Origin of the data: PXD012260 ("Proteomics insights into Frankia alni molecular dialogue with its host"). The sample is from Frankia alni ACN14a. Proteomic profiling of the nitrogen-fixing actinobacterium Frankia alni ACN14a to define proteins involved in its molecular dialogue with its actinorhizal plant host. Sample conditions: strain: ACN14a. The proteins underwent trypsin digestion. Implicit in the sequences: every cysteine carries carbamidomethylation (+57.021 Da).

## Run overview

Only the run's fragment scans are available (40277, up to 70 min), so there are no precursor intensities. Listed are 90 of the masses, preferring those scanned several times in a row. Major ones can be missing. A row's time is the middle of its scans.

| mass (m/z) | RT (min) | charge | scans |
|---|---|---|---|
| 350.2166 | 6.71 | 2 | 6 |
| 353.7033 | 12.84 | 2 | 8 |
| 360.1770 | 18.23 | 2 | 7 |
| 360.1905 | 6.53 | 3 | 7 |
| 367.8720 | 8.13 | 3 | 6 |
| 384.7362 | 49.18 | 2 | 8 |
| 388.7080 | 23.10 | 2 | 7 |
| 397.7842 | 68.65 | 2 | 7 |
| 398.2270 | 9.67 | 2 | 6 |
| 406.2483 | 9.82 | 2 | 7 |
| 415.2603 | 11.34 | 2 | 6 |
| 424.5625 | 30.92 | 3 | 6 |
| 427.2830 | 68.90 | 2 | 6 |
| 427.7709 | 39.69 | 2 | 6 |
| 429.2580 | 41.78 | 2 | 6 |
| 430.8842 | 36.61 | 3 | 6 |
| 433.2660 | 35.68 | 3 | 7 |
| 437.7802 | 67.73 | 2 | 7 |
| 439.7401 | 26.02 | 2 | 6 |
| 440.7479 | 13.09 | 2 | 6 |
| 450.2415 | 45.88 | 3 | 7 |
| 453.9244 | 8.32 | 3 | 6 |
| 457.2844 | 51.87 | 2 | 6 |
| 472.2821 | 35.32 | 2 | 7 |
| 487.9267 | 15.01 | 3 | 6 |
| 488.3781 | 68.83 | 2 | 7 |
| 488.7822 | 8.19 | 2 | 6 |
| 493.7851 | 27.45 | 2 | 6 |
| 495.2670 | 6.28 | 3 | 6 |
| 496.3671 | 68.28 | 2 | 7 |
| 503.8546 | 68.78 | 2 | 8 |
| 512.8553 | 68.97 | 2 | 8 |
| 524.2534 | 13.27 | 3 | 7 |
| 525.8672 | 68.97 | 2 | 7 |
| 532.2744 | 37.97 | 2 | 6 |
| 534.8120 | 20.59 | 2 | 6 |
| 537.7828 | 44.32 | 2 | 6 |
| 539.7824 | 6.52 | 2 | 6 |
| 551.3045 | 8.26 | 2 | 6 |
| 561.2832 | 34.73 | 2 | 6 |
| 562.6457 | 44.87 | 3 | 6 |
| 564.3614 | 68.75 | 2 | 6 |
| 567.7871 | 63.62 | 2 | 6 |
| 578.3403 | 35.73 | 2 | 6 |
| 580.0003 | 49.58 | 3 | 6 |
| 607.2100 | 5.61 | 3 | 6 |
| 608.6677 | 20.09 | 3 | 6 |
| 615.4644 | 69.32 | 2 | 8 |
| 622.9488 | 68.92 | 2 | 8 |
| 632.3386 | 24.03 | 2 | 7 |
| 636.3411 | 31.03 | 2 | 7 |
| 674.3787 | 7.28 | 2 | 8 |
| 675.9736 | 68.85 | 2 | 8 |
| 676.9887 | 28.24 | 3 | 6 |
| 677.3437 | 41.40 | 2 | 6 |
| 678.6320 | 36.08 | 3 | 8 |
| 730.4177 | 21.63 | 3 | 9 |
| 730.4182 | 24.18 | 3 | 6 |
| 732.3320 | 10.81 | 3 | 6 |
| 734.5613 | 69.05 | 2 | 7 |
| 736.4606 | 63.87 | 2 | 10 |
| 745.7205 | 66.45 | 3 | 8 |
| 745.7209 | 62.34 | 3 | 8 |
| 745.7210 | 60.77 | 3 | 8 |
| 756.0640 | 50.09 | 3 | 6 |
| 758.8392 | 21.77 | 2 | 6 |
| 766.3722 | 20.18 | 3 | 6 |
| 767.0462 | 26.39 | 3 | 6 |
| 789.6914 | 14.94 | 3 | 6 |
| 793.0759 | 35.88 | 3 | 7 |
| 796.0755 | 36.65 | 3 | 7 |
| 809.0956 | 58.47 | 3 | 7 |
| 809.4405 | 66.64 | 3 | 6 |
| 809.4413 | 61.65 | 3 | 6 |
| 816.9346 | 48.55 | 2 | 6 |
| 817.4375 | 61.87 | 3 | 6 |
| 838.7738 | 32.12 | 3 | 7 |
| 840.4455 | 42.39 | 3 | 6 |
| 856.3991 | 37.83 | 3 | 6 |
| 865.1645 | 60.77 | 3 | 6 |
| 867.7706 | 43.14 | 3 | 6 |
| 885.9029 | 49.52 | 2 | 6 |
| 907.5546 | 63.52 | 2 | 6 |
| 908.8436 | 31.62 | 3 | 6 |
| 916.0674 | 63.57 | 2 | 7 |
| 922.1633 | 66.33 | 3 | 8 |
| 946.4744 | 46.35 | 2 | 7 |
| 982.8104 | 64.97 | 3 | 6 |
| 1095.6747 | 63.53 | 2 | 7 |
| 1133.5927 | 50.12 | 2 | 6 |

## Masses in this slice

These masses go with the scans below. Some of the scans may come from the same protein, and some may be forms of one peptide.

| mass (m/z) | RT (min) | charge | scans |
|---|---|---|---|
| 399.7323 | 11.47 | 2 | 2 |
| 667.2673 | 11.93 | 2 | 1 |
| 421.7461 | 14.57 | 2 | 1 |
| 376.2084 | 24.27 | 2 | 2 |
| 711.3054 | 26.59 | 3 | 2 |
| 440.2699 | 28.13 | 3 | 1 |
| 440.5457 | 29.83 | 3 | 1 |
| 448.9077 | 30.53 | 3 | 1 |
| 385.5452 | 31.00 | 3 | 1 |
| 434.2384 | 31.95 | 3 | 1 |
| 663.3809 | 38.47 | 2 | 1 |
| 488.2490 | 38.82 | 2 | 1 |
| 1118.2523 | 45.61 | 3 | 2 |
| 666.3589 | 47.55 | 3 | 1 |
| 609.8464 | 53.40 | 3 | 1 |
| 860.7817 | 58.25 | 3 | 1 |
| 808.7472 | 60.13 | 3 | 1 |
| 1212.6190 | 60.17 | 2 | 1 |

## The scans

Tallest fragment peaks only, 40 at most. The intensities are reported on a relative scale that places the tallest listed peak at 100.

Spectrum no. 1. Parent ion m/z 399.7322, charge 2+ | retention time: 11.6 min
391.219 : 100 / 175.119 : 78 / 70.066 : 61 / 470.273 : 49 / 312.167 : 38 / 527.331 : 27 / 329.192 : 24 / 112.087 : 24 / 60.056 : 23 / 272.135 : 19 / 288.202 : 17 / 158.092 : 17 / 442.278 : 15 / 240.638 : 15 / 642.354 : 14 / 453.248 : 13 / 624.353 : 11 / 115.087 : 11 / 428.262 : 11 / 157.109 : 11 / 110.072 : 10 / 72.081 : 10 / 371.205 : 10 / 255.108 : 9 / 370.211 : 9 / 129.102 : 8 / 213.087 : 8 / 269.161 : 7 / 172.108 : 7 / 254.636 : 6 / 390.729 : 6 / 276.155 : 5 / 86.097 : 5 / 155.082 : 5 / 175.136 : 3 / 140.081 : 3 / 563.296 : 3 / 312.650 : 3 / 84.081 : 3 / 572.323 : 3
Fragment matches: 175.119 (y1), 329.192 (y3), 428.262 (y4), 527.331 (y5), 642.354 (y6), 272.135 (b2), 371.205 (b3), 470.273 (b4), 624.353 (b6), 157.109 (y1-H2O), 158.092 (y1-NH3), 312.167 (y3-NH3), 255.108 (b2-NH3), 453.248 (b4-NH3), 442.278 (a4), 390.729 (precursor-H2O²⁺), 391.219 (precursor-NH3²⁺), 155.082 (PG internal), 70.066 (immonium P), 72.081 (immonium V), 112.087 (immonium R-NH3)
Plausible peptides:
1. RDVVPGR - 0.99
From: Cytochrome c oxidase subunit 2 (cyoA, Q0RFI0)

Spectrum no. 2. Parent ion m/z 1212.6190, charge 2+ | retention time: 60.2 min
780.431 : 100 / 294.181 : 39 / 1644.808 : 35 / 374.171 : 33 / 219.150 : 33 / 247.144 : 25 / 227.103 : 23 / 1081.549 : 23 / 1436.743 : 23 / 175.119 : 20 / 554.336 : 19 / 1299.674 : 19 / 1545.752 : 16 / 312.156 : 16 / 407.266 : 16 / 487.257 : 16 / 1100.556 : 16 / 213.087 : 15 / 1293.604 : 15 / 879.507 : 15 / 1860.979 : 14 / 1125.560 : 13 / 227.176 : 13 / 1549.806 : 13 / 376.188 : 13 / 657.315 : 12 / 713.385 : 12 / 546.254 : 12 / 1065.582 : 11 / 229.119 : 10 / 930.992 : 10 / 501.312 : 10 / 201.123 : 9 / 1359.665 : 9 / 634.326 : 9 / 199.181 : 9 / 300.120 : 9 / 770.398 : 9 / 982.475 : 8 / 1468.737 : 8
Fragment matches: 294.181 (y2), 407.266 (y3), 554.336 (y4), 780.431 (y6), 879.507 (y7), 1065.582 (y8), 1299.674 (y10), 1436.743 (y11), 1860.979 (y15), 930.992 (y15²⁺), 247.144 (b2), 376.188 (b3), 1125.560 (b10), 1359.665 (b12), 1545.752 (b13), 1644.808 (b14), 546.254 (b5-H2O), 219.150 (a2), 201.123 (VE-CO internal), 213.087 (PD internal), 227.103 (PE internal), 229.119 (VE internal), 300.120 (SPD internal), 312.156 (PDV internal), 374.171 (PEF internal), 487.257 (PEFL internal), 634.326 (PEFLF internal)
Plausible peptides:
1. FVETSPDVIHSFWVPEFLFK - 0.99
From: Cytochrome c oxidase subunit 2 (cyoA, Q0RFI0)

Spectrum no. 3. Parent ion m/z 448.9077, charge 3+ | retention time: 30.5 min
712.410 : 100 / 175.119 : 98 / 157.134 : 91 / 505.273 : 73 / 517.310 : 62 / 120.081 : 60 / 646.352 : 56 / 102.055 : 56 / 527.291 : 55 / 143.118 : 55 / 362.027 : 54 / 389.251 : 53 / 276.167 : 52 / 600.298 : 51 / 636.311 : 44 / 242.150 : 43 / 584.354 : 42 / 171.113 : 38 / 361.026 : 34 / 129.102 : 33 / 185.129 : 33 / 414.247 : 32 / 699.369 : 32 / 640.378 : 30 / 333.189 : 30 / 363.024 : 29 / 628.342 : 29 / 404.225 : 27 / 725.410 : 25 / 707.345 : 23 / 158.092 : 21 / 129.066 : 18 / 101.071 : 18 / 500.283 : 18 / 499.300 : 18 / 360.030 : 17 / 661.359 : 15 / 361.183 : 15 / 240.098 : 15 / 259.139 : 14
Fragment matches: 175.119 (y1), 276.167 (y2), 389.251 (y3), 517.310 (y4), 646.352 (y5), 600.298 (b6), 699.369 (b7), 158.092 (y1-NH3), 259.139 (y2-NH3), 499.300 (y4-H2O), 500.283 (y4-NH3), 628.342 (y5-H2O), 101.071 (immonium Q), 102.055 (immonium E)
Plausible peptides:
1. KGEIDGVEQLTR - 0.99
From: Endonuclease NucS (nucS, Q0RDC6)
Looks chimeric with: ALGAGLAAPR (2+, m/z 448.77): 185.129 (b2), 242.150 (b3), 414.247 (y4), 584.354 (y6), 712.410 (y8)

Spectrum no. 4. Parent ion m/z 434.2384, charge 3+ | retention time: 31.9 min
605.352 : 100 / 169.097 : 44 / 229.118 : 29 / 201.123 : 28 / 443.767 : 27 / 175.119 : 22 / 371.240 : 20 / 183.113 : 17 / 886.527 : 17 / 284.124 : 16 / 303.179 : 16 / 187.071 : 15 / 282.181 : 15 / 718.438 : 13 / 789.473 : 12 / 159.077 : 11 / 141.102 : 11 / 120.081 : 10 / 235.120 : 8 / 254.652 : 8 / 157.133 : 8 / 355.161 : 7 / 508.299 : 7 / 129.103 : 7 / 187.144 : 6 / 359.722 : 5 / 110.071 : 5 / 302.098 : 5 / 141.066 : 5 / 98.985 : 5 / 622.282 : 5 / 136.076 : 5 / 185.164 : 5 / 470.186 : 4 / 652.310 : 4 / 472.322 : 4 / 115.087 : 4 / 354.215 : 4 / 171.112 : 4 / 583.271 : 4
Fragment matches: 175.119 (y1), 371.240 (y3), 508.299 (y4), 254.652 (y4²⁺), 605.352 (y5), 303.179 (y5²⁺), 718.438 (y6), 359.722 (y6²⁺), 789.473 (y7), 886.527 (y8), 443.767 (y8²⁺), 229.118 (b2), 583.271 (b6), 354.215 (y3-NH3), 201.123 (a2), 141.102 (PA-CO internal), 159.077 (DA-CO internal), 169.097 (PA internal), 187.071 (DA internal), 235.120 (PH internal), 282.181 (PAL internal), 284.124 (ADP internal), 302.098 (DAD internal), 355.161 (ADPA internal), 110.071 (immonium H)
Plausible peptides:
1. LDADPALPHPVR - 0.99
From: Endonuclease NucS (nucS, Q0RDC6)

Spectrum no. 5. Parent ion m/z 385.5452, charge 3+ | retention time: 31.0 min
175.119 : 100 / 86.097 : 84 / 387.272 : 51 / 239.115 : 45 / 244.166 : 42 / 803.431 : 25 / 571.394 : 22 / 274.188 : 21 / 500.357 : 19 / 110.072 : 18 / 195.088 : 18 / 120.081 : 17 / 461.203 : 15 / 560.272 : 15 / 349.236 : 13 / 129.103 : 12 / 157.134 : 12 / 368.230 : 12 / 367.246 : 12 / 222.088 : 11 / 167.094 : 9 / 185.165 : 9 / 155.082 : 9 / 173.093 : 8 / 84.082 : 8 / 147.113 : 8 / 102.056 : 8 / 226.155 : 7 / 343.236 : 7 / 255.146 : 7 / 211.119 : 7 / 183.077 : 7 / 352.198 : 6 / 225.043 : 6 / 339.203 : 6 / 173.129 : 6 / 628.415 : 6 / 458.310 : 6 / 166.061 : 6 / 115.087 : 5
Fragment matches: 147.113 (y1), 244.166 (y2), 343.236 (y3), 803.431 (y7), 352.198 (b3), 129.103 (y1-H2O), 226.155 (y2-H2O), 461.203 (PSFE internal), 560.272 (PSFEV internal), 84.082 (immonium K-NH3), 86.097 (immonium L/I), 102.056 (immonium E), 110.072 (immonium H), 120.081 (immonium F)
Plausible peptides:
1. LTHPSFEVPK - 0.90
From: Pseudouridine synthase (rluB, Q0RNI8)

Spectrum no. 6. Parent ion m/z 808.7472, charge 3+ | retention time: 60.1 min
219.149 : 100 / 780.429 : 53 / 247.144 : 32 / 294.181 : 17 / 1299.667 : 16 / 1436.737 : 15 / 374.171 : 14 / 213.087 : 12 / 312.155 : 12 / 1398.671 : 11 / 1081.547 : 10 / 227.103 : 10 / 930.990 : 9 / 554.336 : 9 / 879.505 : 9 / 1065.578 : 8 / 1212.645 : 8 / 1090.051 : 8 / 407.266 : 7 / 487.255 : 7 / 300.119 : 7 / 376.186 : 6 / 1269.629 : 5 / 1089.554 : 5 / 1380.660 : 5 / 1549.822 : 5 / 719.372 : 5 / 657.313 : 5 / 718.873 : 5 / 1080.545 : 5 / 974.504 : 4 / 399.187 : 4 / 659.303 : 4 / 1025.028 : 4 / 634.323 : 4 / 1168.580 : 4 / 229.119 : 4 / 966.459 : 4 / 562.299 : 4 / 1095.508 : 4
The same neutral mass as scan 2, in a different charge state and at about the same time. The peaks in common include scan 2's y3, y4, y6, y7, y8, y10, y11 and y15²⁺.
Fragment matches: 294.181 (y2), 407.266 (y3), 554.336 (y4), 780.429 (y6), 879.505 (y7), 1065.578 (y8), 1212.645 (y9), 1299.667 (y10), 1436.737 (y11), 718.873 (y11²⁺), 1549.822 (y12), 930.990 (y15²⁺), 974.504 (y16²⁺), 1025.028 (y17²⁺), 1089.554 (y18²⁺), 247.144 (b2), 376.186 (b3), 1080.545 (y18-H2O²⁺), 219.149 (a2), 213.087 (PD internal), 227.103 (PE internal), 229.119 (VE internal), 300.119 (SPD internal), 312.155 (PDV internal), 374.171 (PEF internal), 399.187 (SPDV internal), 487.255 (PEFL internal), 562.299 (PDVIH internal), 634.323 (PEFLF internal), 719.372 (y11²⁺ M+1), 1090.051 (y18²⁺ M+1)
Plausible peptides:
1. FVETSPDVIHSFWVPEFLFK - 0.99
From: Cytochrome c oxidase subunit 2 (cyoA, Q0RFI0)

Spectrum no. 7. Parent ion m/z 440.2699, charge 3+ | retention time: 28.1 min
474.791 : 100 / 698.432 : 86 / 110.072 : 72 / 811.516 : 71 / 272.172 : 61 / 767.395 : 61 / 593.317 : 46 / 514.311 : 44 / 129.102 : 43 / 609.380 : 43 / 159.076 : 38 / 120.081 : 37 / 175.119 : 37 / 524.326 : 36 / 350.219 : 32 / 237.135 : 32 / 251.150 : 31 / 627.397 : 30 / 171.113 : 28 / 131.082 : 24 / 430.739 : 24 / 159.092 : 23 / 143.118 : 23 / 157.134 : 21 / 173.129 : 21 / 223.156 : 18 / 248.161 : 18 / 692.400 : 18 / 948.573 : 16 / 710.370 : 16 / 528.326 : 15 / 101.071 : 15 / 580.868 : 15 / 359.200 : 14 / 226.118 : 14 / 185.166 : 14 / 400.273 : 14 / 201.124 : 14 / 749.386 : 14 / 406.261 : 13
Fragment matches: 175.119 (y1), 272.172 (y2), 514.311 (y4), 627.397 (y5), 698.432 (y6), 811.516 (y7), 406.261 (y7²⁺), 948.573 (y8), 474.791 (y8²⁺), 580.868 (y10²⁺), 609.380 (y11²⁺), 159.076 (b2), 524.326 (b10²⁺), 131.082 (a2), 143.118 (GL-CO internal), 171.113 (GL internal), 223.156 (HL-CO internal), 237.135 (VH internal), 251.150 (HL internal), 350.219 (LVH internal), 110.072 (immonium H)
Plausible peptides:
1. TGLVHLALNKPR - 0.99
From: Pseudouridine synthase (rluB, Q0RNI8)

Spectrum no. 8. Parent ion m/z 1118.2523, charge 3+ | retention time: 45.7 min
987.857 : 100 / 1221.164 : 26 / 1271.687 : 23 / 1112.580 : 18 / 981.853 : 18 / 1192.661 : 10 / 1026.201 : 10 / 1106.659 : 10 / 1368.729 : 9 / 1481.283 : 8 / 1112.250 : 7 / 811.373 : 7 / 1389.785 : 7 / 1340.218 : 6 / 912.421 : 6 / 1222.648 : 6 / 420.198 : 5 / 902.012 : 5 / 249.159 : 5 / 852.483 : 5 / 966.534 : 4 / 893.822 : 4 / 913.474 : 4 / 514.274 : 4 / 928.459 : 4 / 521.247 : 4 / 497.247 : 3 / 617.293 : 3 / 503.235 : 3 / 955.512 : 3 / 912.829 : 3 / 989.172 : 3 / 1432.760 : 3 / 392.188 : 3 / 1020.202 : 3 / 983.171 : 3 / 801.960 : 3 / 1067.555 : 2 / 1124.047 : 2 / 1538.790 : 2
Fragment matches: 514.274 (y4), 1106.659 (y10), 1389.785 (y13), 801.960 (y15²⁺), 852.483 (y16²⁺), 902.012 (y17²⁺), 966.534 (y18²⁺), 1192.661 (y22²⁺), 1221.164 (y23²⁺), 1271.687 (y24²⁺), 1340.218 (y25²⁺), 1368.729 (y26²⁺), 1432.760 (y28²⁺), 1481.283 (y29²⁺), 987.857 (y29³⁺), 1538.790 (y30²⁺), 1026.201 (y30³⁺), 392.188 (b3), 617.293 (b6), 811.373 (b8), 912.421 (b9), 1124.047 (b22²⁺), 497.247 (y4-NH3), 249.159 (a2), 1112.250 (precursor-H2O³⁺), 1112.580 (precursor-NH3³⁺), 420.198 (PGAGH internal), 521.247 (PGAGHT internal)
Plausible peptides:
1. YIDPGAGHTGPNQIEVTGRPGEPAVLVLPQNR - 0.90
From: Cytochrome c oxidase subunit 2 (cyoA, Q0RFI0)

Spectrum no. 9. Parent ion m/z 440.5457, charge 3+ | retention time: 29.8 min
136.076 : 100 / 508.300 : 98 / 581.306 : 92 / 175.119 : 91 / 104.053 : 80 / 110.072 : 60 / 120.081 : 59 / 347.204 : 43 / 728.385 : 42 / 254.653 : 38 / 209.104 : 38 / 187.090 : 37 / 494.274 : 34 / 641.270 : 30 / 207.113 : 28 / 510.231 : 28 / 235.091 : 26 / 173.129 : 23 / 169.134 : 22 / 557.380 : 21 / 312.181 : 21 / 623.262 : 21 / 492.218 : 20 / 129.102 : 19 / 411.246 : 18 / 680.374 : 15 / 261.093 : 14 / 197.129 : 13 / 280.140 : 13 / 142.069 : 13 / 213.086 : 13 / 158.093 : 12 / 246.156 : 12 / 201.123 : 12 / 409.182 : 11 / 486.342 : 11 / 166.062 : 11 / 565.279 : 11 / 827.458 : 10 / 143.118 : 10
Fragment matches: 175.119 (y1), 312.181 (y2), 411.246 (y3), 508.300 (y4), 254.653 (y4²⁺), 728.385 (y6), 827.458 (y7), 158.093 (y1-NH3), 235.091 (a2), 169.134 (PV-CO internal), 173.129 (TV-CO internal), 197.129 (PV internal), 201.123 (TV internal), 261.093 (ME internal), 104.053 (immonium M), 110.072 (immonium H), 136.076 (immonium Y)
Plausible peptides:
1. MMETVGYPVHR - 0.99
From: Pseudouridine synthase (rluB, Q0RNI8)

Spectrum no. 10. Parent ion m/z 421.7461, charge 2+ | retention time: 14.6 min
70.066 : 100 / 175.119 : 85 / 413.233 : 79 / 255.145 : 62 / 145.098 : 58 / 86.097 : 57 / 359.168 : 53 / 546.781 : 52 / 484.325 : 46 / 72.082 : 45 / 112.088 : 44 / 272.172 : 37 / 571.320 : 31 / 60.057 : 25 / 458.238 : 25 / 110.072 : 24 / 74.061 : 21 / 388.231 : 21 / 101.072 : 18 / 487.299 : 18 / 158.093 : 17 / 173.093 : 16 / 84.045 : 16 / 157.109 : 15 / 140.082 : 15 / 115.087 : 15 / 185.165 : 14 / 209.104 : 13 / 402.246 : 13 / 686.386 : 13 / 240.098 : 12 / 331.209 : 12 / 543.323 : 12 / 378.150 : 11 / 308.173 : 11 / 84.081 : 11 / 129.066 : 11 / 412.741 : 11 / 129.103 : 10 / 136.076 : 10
Fragment matches: 175.119 (y1), 272.172 (y2), 484.325 (y4), 686.386 (y6), 359.168 (b3), 458.238 (b4), 571.320 (b5), 157.109 (y1-H2O), 158.093 (y1-NH3), 255.145 (y2-NH3), 543.323 (a5), 412.741 (precursor-H2O²⁺), 413.233 (precursor-NH3²⁺), 70.066 (immonium P), 72.082 (immonium V), 86.097 (immonium L/I), 112.088 (immonium R-NH3)
Plausible peptides:
1. RSDVLPR - 0.99
From: Cytochrome c oxidase subunit 2 (cyoA, Q0RFI0)

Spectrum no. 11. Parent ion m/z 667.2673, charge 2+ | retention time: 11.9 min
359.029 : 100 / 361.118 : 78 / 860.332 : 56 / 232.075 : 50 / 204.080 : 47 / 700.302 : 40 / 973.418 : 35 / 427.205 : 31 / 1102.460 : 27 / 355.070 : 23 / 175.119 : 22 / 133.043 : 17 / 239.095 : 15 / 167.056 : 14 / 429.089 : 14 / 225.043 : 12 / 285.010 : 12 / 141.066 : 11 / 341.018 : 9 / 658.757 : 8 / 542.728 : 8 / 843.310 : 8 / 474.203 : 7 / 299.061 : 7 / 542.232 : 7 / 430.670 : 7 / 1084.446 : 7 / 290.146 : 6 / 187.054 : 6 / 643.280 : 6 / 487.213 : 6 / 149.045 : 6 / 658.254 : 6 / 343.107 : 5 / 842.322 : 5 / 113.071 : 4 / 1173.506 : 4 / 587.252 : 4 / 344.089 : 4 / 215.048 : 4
Fragment matches: 175.119 (y1), 290.146 (y2), 427.205 (y3), 542.232 (y4), 643.280 (y5), 700.302 (y6), 860.332 (y7), 430.670 (y7²⁺), 973.418 (y8), 487.213 (y8²⁺), 1102.460 (y9), 1173.506 (y10), 587.252 (y10²⁺), 232.075 (b2), 361.118 (b3), 474.203 (b4), 842.322 (y7-H2O), 843.310 (y7-NH3), 1084.446 (y9-H2O), 542.728 (y9-H2O²⁺), 343.107 (b3-H2O), 133.043 (a1), 204.080 (a2), 658.757 (precursor-NH3²⁺)
Plausible peptides:
1. CAELCGTDHDR - 0.99
From: Cytochrome c oxidase subunit 2 (cyoA, Q0RFI0)

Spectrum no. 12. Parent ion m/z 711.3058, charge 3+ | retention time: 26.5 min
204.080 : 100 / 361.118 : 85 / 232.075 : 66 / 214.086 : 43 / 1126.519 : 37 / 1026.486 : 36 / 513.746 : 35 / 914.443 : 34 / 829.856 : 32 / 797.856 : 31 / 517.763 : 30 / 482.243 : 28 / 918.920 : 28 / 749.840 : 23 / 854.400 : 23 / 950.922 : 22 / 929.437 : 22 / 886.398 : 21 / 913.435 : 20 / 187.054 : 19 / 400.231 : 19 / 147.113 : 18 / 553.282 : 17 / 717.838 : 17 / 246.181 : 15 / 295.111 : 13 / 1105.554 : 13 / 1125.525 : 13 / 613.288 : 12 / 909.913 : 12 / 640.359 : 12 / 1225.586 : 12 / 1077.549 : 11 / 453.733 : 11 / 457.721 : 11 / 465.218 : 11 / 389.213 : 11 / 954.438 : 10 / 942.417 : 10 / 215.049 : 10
Compared with scan 11, this peptide measures about 798.38 Da heavier. The peaks in common include that scan's b2 and b3. Shifted by that mass, divided by the ion's charge: that scan's y3 to 1225.586 (y9 here), y7²⁺ to 829.856 (y13²⁺ here), y8²⁺ to 886.398 (y14²⁺ here).
Fragment matches: 147.113 (y1), 246.181 (y2), 1225.586 (y9), 613.288 (y9²⁺), 749.840 (y12²⁺), 829.856 (y13²⁺), 886.398 (y14²⁺), 950.922 (y15²⁺), 232.075 (b2), 361.118 (b3), 717.838 (y12-CH4SO²⁺), 797.856 (y13-CH4SO²⁺), 854.400 (y14-CH4SO²⁺), 918.920 (y15-CH4SO²⁺), 204.080 (a2)
Plausible peptides:
1. CAELCGTDHDRM(ox)NFYVK - 0.90
From: Cytochrome c oxidase subunit 2 (cyoA, Q0RFI0)

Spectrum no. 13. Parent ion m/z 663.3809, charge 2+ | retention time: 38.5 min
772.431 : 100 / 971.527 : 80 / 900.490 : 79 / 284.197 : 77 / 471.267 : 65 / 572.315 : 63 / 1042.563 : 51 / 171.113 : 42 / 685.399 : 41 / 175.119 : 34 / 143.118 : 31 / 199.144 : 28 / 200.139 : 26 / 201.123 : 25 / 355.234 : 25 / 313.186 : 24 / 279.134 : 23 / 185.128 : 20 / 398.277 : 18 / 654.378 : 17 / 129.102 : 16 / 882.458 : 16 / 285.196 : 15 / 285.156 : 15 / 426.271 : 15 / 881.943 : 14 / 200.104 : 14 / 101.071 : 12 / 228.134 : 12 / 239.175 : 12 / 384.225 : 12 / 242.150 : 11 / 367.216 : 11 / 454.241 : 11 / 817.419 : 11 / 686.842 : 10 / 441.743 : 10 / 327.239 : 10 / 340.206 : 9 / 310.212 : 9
Fragment matches: 175.119 (y1), 471.267 (y4), 572.315 (y5), 685.399 (y6), 772.431 (y7), 900.490 (y8), 971.527 (y9), 1042.563 (y10), 171.113 (b2), 284.197 (b3), 355.234 (b4), 426.271 (b5), 454.241 (y4-NH3), 441.743 (y8-H2O²⁺), 143.118 (a2), 327.239 (a4), 398.277 (a5), 654.378 (precursor-H2O²⁺), 185.128 (LA internal), 200.104 (AQ internal), 201.123 (SI internal), 384.225 (LAAQ internal), 101.071 (immonium Q)
Plausible peptides:
1. GILAAQSITPQAR - 0.99
From: Endonuclease NucS (nucS, Q0RDC6)

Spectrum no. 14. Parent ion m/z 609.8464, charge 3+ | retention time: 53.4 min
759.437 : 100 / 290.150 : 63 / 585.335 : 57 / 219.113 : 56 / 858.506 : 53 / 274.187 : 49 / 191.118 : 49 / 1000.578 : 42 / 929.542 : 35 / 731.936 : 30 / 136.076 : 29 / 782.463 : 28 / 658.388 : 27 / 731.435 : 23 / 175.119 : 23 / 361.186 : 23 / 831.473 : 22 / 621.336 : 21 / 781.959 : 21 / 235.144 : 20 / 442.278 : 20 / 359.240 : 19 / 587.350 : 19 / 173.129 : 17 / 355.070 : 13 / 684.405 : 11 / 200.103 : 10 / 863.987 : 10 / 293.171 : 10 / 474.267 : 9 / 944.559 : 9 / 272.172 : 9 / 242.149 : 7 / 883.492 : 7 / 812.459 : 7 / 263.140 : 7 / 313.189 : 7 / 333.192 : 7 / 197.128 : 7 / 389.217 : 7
Fragment matches: none made
Plausible peptides: unidentified
Some peaks fit a peptide that may have been co-isolated: VLGHDVPLLAQVPVDVR (3+, m/z 609.69): 175.119 (y1), 274.187 (y2), 389.217 (y3), 585.335 (y5), 621.336 (b6), 684.405 (y6), 812.459 (y7), 831.473 (b8), 944.559 (b9)

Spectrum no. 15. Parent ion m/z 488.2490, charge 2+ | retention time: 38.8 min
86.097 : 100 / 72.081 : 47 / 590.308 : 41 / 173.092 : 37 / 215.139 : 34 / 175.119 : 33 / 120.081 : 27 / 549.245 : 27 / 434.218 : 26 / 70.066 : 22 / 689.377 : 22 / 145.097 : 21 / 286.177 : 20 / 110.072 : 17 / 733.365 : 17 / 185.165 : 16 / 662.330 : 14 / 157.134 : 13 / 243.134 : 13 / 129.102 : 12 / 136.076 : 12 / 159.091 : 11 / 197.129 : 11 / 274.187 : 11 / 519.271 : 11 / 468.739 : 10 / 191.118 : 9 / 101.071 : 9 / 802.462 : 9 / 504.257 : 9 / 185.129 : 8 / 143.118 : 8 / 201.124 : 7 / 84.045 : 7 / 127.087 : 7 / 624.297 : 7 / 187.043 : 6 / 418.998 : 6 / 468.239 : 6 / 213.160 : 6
Fragment matches: 175.119 (y1), 434.218 (y4), 549.245 (y5), 662.330 (y6), 733.365 (y7), 243.134 (b2), 215.139 (a2), 286.177 (a3), 84.045 (immonium E-H2O), 86.097 (immonium L/I)
Plausible peptides:
1. ELALDGMAR - 0.99
From: Regulatory protein (FRAAL1544, Q0RQH4)
Looks chimeric with: TALVAALCR (2+, m/z 487.78): 173.092 (b2), 519.271 (y4), 590.308 (y5), 689.377 (y6), 802.462 (y7)

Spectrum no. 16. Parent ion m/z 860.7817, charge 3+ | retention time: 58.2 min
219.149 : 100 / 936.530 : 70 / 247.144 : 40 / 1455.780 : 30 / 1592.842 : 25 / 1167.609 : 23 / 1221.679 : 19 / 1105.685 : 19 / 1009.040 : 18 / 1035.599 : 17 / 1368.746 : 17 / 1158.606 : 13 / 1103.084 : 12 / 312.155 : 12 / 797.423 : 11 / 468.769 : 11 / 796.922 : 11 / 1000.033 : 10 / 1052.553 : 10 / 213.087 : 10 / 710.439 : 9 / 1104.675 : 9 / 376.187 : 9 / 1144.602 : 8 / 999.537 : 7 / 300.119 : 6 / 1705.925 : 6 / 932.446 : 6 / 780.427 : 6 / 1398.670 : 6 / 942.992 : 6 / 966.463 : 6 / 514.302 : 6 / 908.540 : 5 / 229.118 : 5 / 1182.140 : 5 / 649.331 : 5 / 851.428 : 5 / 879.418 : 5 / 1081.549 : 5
Against scan 2, this peptide measures about 156.10 Da heavier. The peaks in common include scan 2's b2 and b3. Shifted by that mass: that scan's y4 to 710.439 (y5 here), y6 to 936.530 (y7 here), y7 to 1035.599 (y8 here), y8 to 1221.679 (y9 here), y10 to 1455.780 (y11 here).
Fragment matches: 710.439 (y5), 936.530 (y7), 468.769 (y7²⁺), 1035.599 (y8), 1221.679 (y9), 1368.746 (y10), 1455.780 (y11), 1592.842 (y12), 796.922 (y12²⁺), 1705.925 (y13), 1009.040 (y16²⁺), 1052.553 (y17²⁺), 1103.084 (y18²⁺), 1167.609 (y19²⁺), 247.144 (b2), 376.187 (b3), 1000.033 (y16-H2O²⁺), 1158.606 (y19-H2O²⁺), 219.149 (a2), 213.087 (PD internal), 229.118 (VE internal), 300.119 (SPD internal), 312.155 (PDV internal), 649.331 (PDVIHS internal), 797.423 (y12²⁺ M+1)
Plausible peptides:
1. FVETSPDVIHSFWVPEFLFKR - 0.99
From: Cytochrome c oxidase subunit 2 (cyoA, Q0RFI0)

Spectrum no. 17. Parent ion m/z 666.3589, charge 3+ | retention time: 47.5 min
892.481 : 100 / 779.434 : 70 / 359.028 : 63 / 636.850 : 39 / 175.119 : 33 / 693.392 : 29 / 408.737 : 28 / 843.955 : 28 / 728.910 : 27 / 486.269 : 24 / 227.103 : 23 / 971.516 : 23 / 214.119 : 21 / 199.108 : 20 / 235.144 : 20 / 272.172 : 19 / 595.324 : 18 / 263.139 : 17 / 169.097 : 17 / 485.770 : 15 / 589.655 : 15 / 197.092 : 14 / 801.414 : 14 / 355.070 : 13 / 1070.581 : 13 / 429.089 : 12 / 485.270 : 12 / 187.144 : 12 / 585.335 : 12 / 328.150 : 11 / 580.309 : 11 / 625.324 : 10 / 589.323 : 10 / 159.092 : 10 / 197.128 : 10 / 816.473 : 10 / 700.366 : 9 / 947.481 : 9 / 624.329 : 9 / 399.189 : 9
Fragment matches: 175.119 (y1), 816.473 (y7), 408.737 (y7²⁺), 580.309 (y10²⁺), 636.850 (y11²⁺), 693.392 (y12²⁺), 728.910 (y13²⁺), 779.434 (y14²⁺), 843.955 (y15²⁺), 892.481 (y16²⁺), 595.324 (y16³⁺), 214.119 (b2), 197.092 (b2-NH3), 199.108 (PE-CO internal), 227.103 (PE internal), 328.150 (PET internal), 399.189 (PETA internal)
Plausible peptides:
1. VNPETAIIEVDGDRIVTR - 0.99
From: Pseudouridine synthase (rluB, Q0RNI8)

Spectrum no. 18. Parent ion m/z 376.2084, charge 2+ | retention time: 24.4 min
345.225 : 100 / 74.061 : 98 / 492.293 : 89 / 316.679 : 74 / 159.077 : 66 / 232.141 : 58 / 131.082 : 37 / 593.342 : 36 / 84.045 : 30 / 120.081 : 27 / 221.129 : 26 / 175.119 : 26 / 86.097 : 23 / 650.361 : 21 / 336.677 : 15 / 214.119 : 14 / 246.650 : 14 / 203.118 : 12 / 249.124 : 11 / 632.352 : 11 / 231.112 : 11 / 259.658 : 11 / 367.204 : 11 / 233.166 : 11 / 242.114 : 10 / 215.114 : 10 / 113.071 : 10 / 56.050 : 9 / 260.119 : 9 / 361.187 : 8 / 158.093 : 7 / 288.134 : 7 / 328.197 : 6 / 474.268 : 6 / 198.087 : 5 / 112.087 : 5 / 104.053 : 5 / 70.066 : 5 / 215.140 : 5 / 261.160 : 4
Fragment matches: 175.119 (y1), 232.141 (y2), 345.225 (y3), 492.293 (y4), 246.650 (y4²⁺), 593.342 (y5), 650.361 (y6), 159.077 (b2), 158.093 (y1-NH3), 215.114 (y2-NH3), 328.197 (y3-NH3), 632.352 (y6-H2O), 316.679 (y6-H2O²⁺), 242.114 (b3-H2O), 74.061 (a1), 131.082 (a2), 367.204 (precursor-H2O²⁺), 221.129 (TF-CO internal), 231.112 (TF-H2O internal), 233.166 (FI-CO internal), 249.124 (TF internal), 261.160 (FI internal), 86.097 (immonium L/I), 112.087 (immonium R-NH3), 120.081 (immonium F)
Plausible peptides:
1. TGTFIGR - 0.99
From: Cytochrome c oxidase subunit 2 (cyoA, Q0RFI0)

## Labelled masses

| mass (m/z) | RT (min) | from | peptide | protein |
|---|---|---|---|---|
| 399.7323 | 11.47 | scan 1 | RDVVPGR | cyoA |
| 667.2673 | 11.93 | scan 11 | CAELCGTDHDR | cyoA |
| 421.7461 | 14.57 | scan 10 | RSDVLPR | cyoA |
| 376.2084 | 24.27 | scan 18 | TGTFIGR | cyoA |
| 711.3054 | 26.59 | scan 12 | CAELCGTDHDRM(ox)NFYVK | cyoA |
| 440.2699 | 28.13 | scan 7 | TGLVHLALNKPR | rluB |
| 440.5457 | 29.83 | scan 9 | MMETVGYPVHR | rluB |
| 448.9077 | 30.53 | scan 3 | KGEIDGVEQLTR | nucS |
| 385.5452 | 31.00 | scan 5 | LTHPSFEVPK | rluB |
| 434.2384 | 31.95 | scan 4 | LDADPALPHPVR | nucS |
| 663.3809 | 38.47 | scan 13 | GILAAQSITPQAR | nucS |
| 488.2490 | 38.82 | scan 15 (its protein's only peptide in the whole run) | ELALDGMAR | Regulatory protein (Q0RQH4) (rests on one peptide) |
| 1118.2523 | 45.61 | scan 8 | YIDPGAGHTGPNQIEVTGRPGEPAVLVLPQNR | cyoA |
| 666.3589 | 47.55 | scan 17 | VNPETAIIEVDGDRIVTR | rluB |
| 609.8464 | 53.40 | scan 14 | unassigned | - |
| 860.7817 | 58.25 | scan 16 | FVETSPDVIHSFWVPEFLFKR | cyoA |
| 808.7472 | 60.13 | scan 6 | FVETSPDVIHSFWVPEFLFK | cyoA |
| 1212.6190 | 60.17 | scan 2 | FVETSPDVIHSFWVPEFLFK | cyoA |

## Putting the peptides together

- Scans 1, 2, 6, 8, 10, 11, 12, 16 and 18: 8 peptides of Cytochrome c oxidase subunit 2 (cyoA, Q0RFI0). These scans cover residues 71-77, 135-166, 170-196 and 207-230 of its 272 residues.
- Scans 3, 4 and 13: 3 peptides of Endonuclease NucS (nucS, Q0RDC6). These scans cover residues 151-162 and 167-191 of its 220 residues.
- Scans 5, 7, 9 and 17: 4 peptides of Pseudouridine synthase (rluB, Q0RNI8). These scans cover residues 55-84, 138-147 and 208-218 of its 254 residues.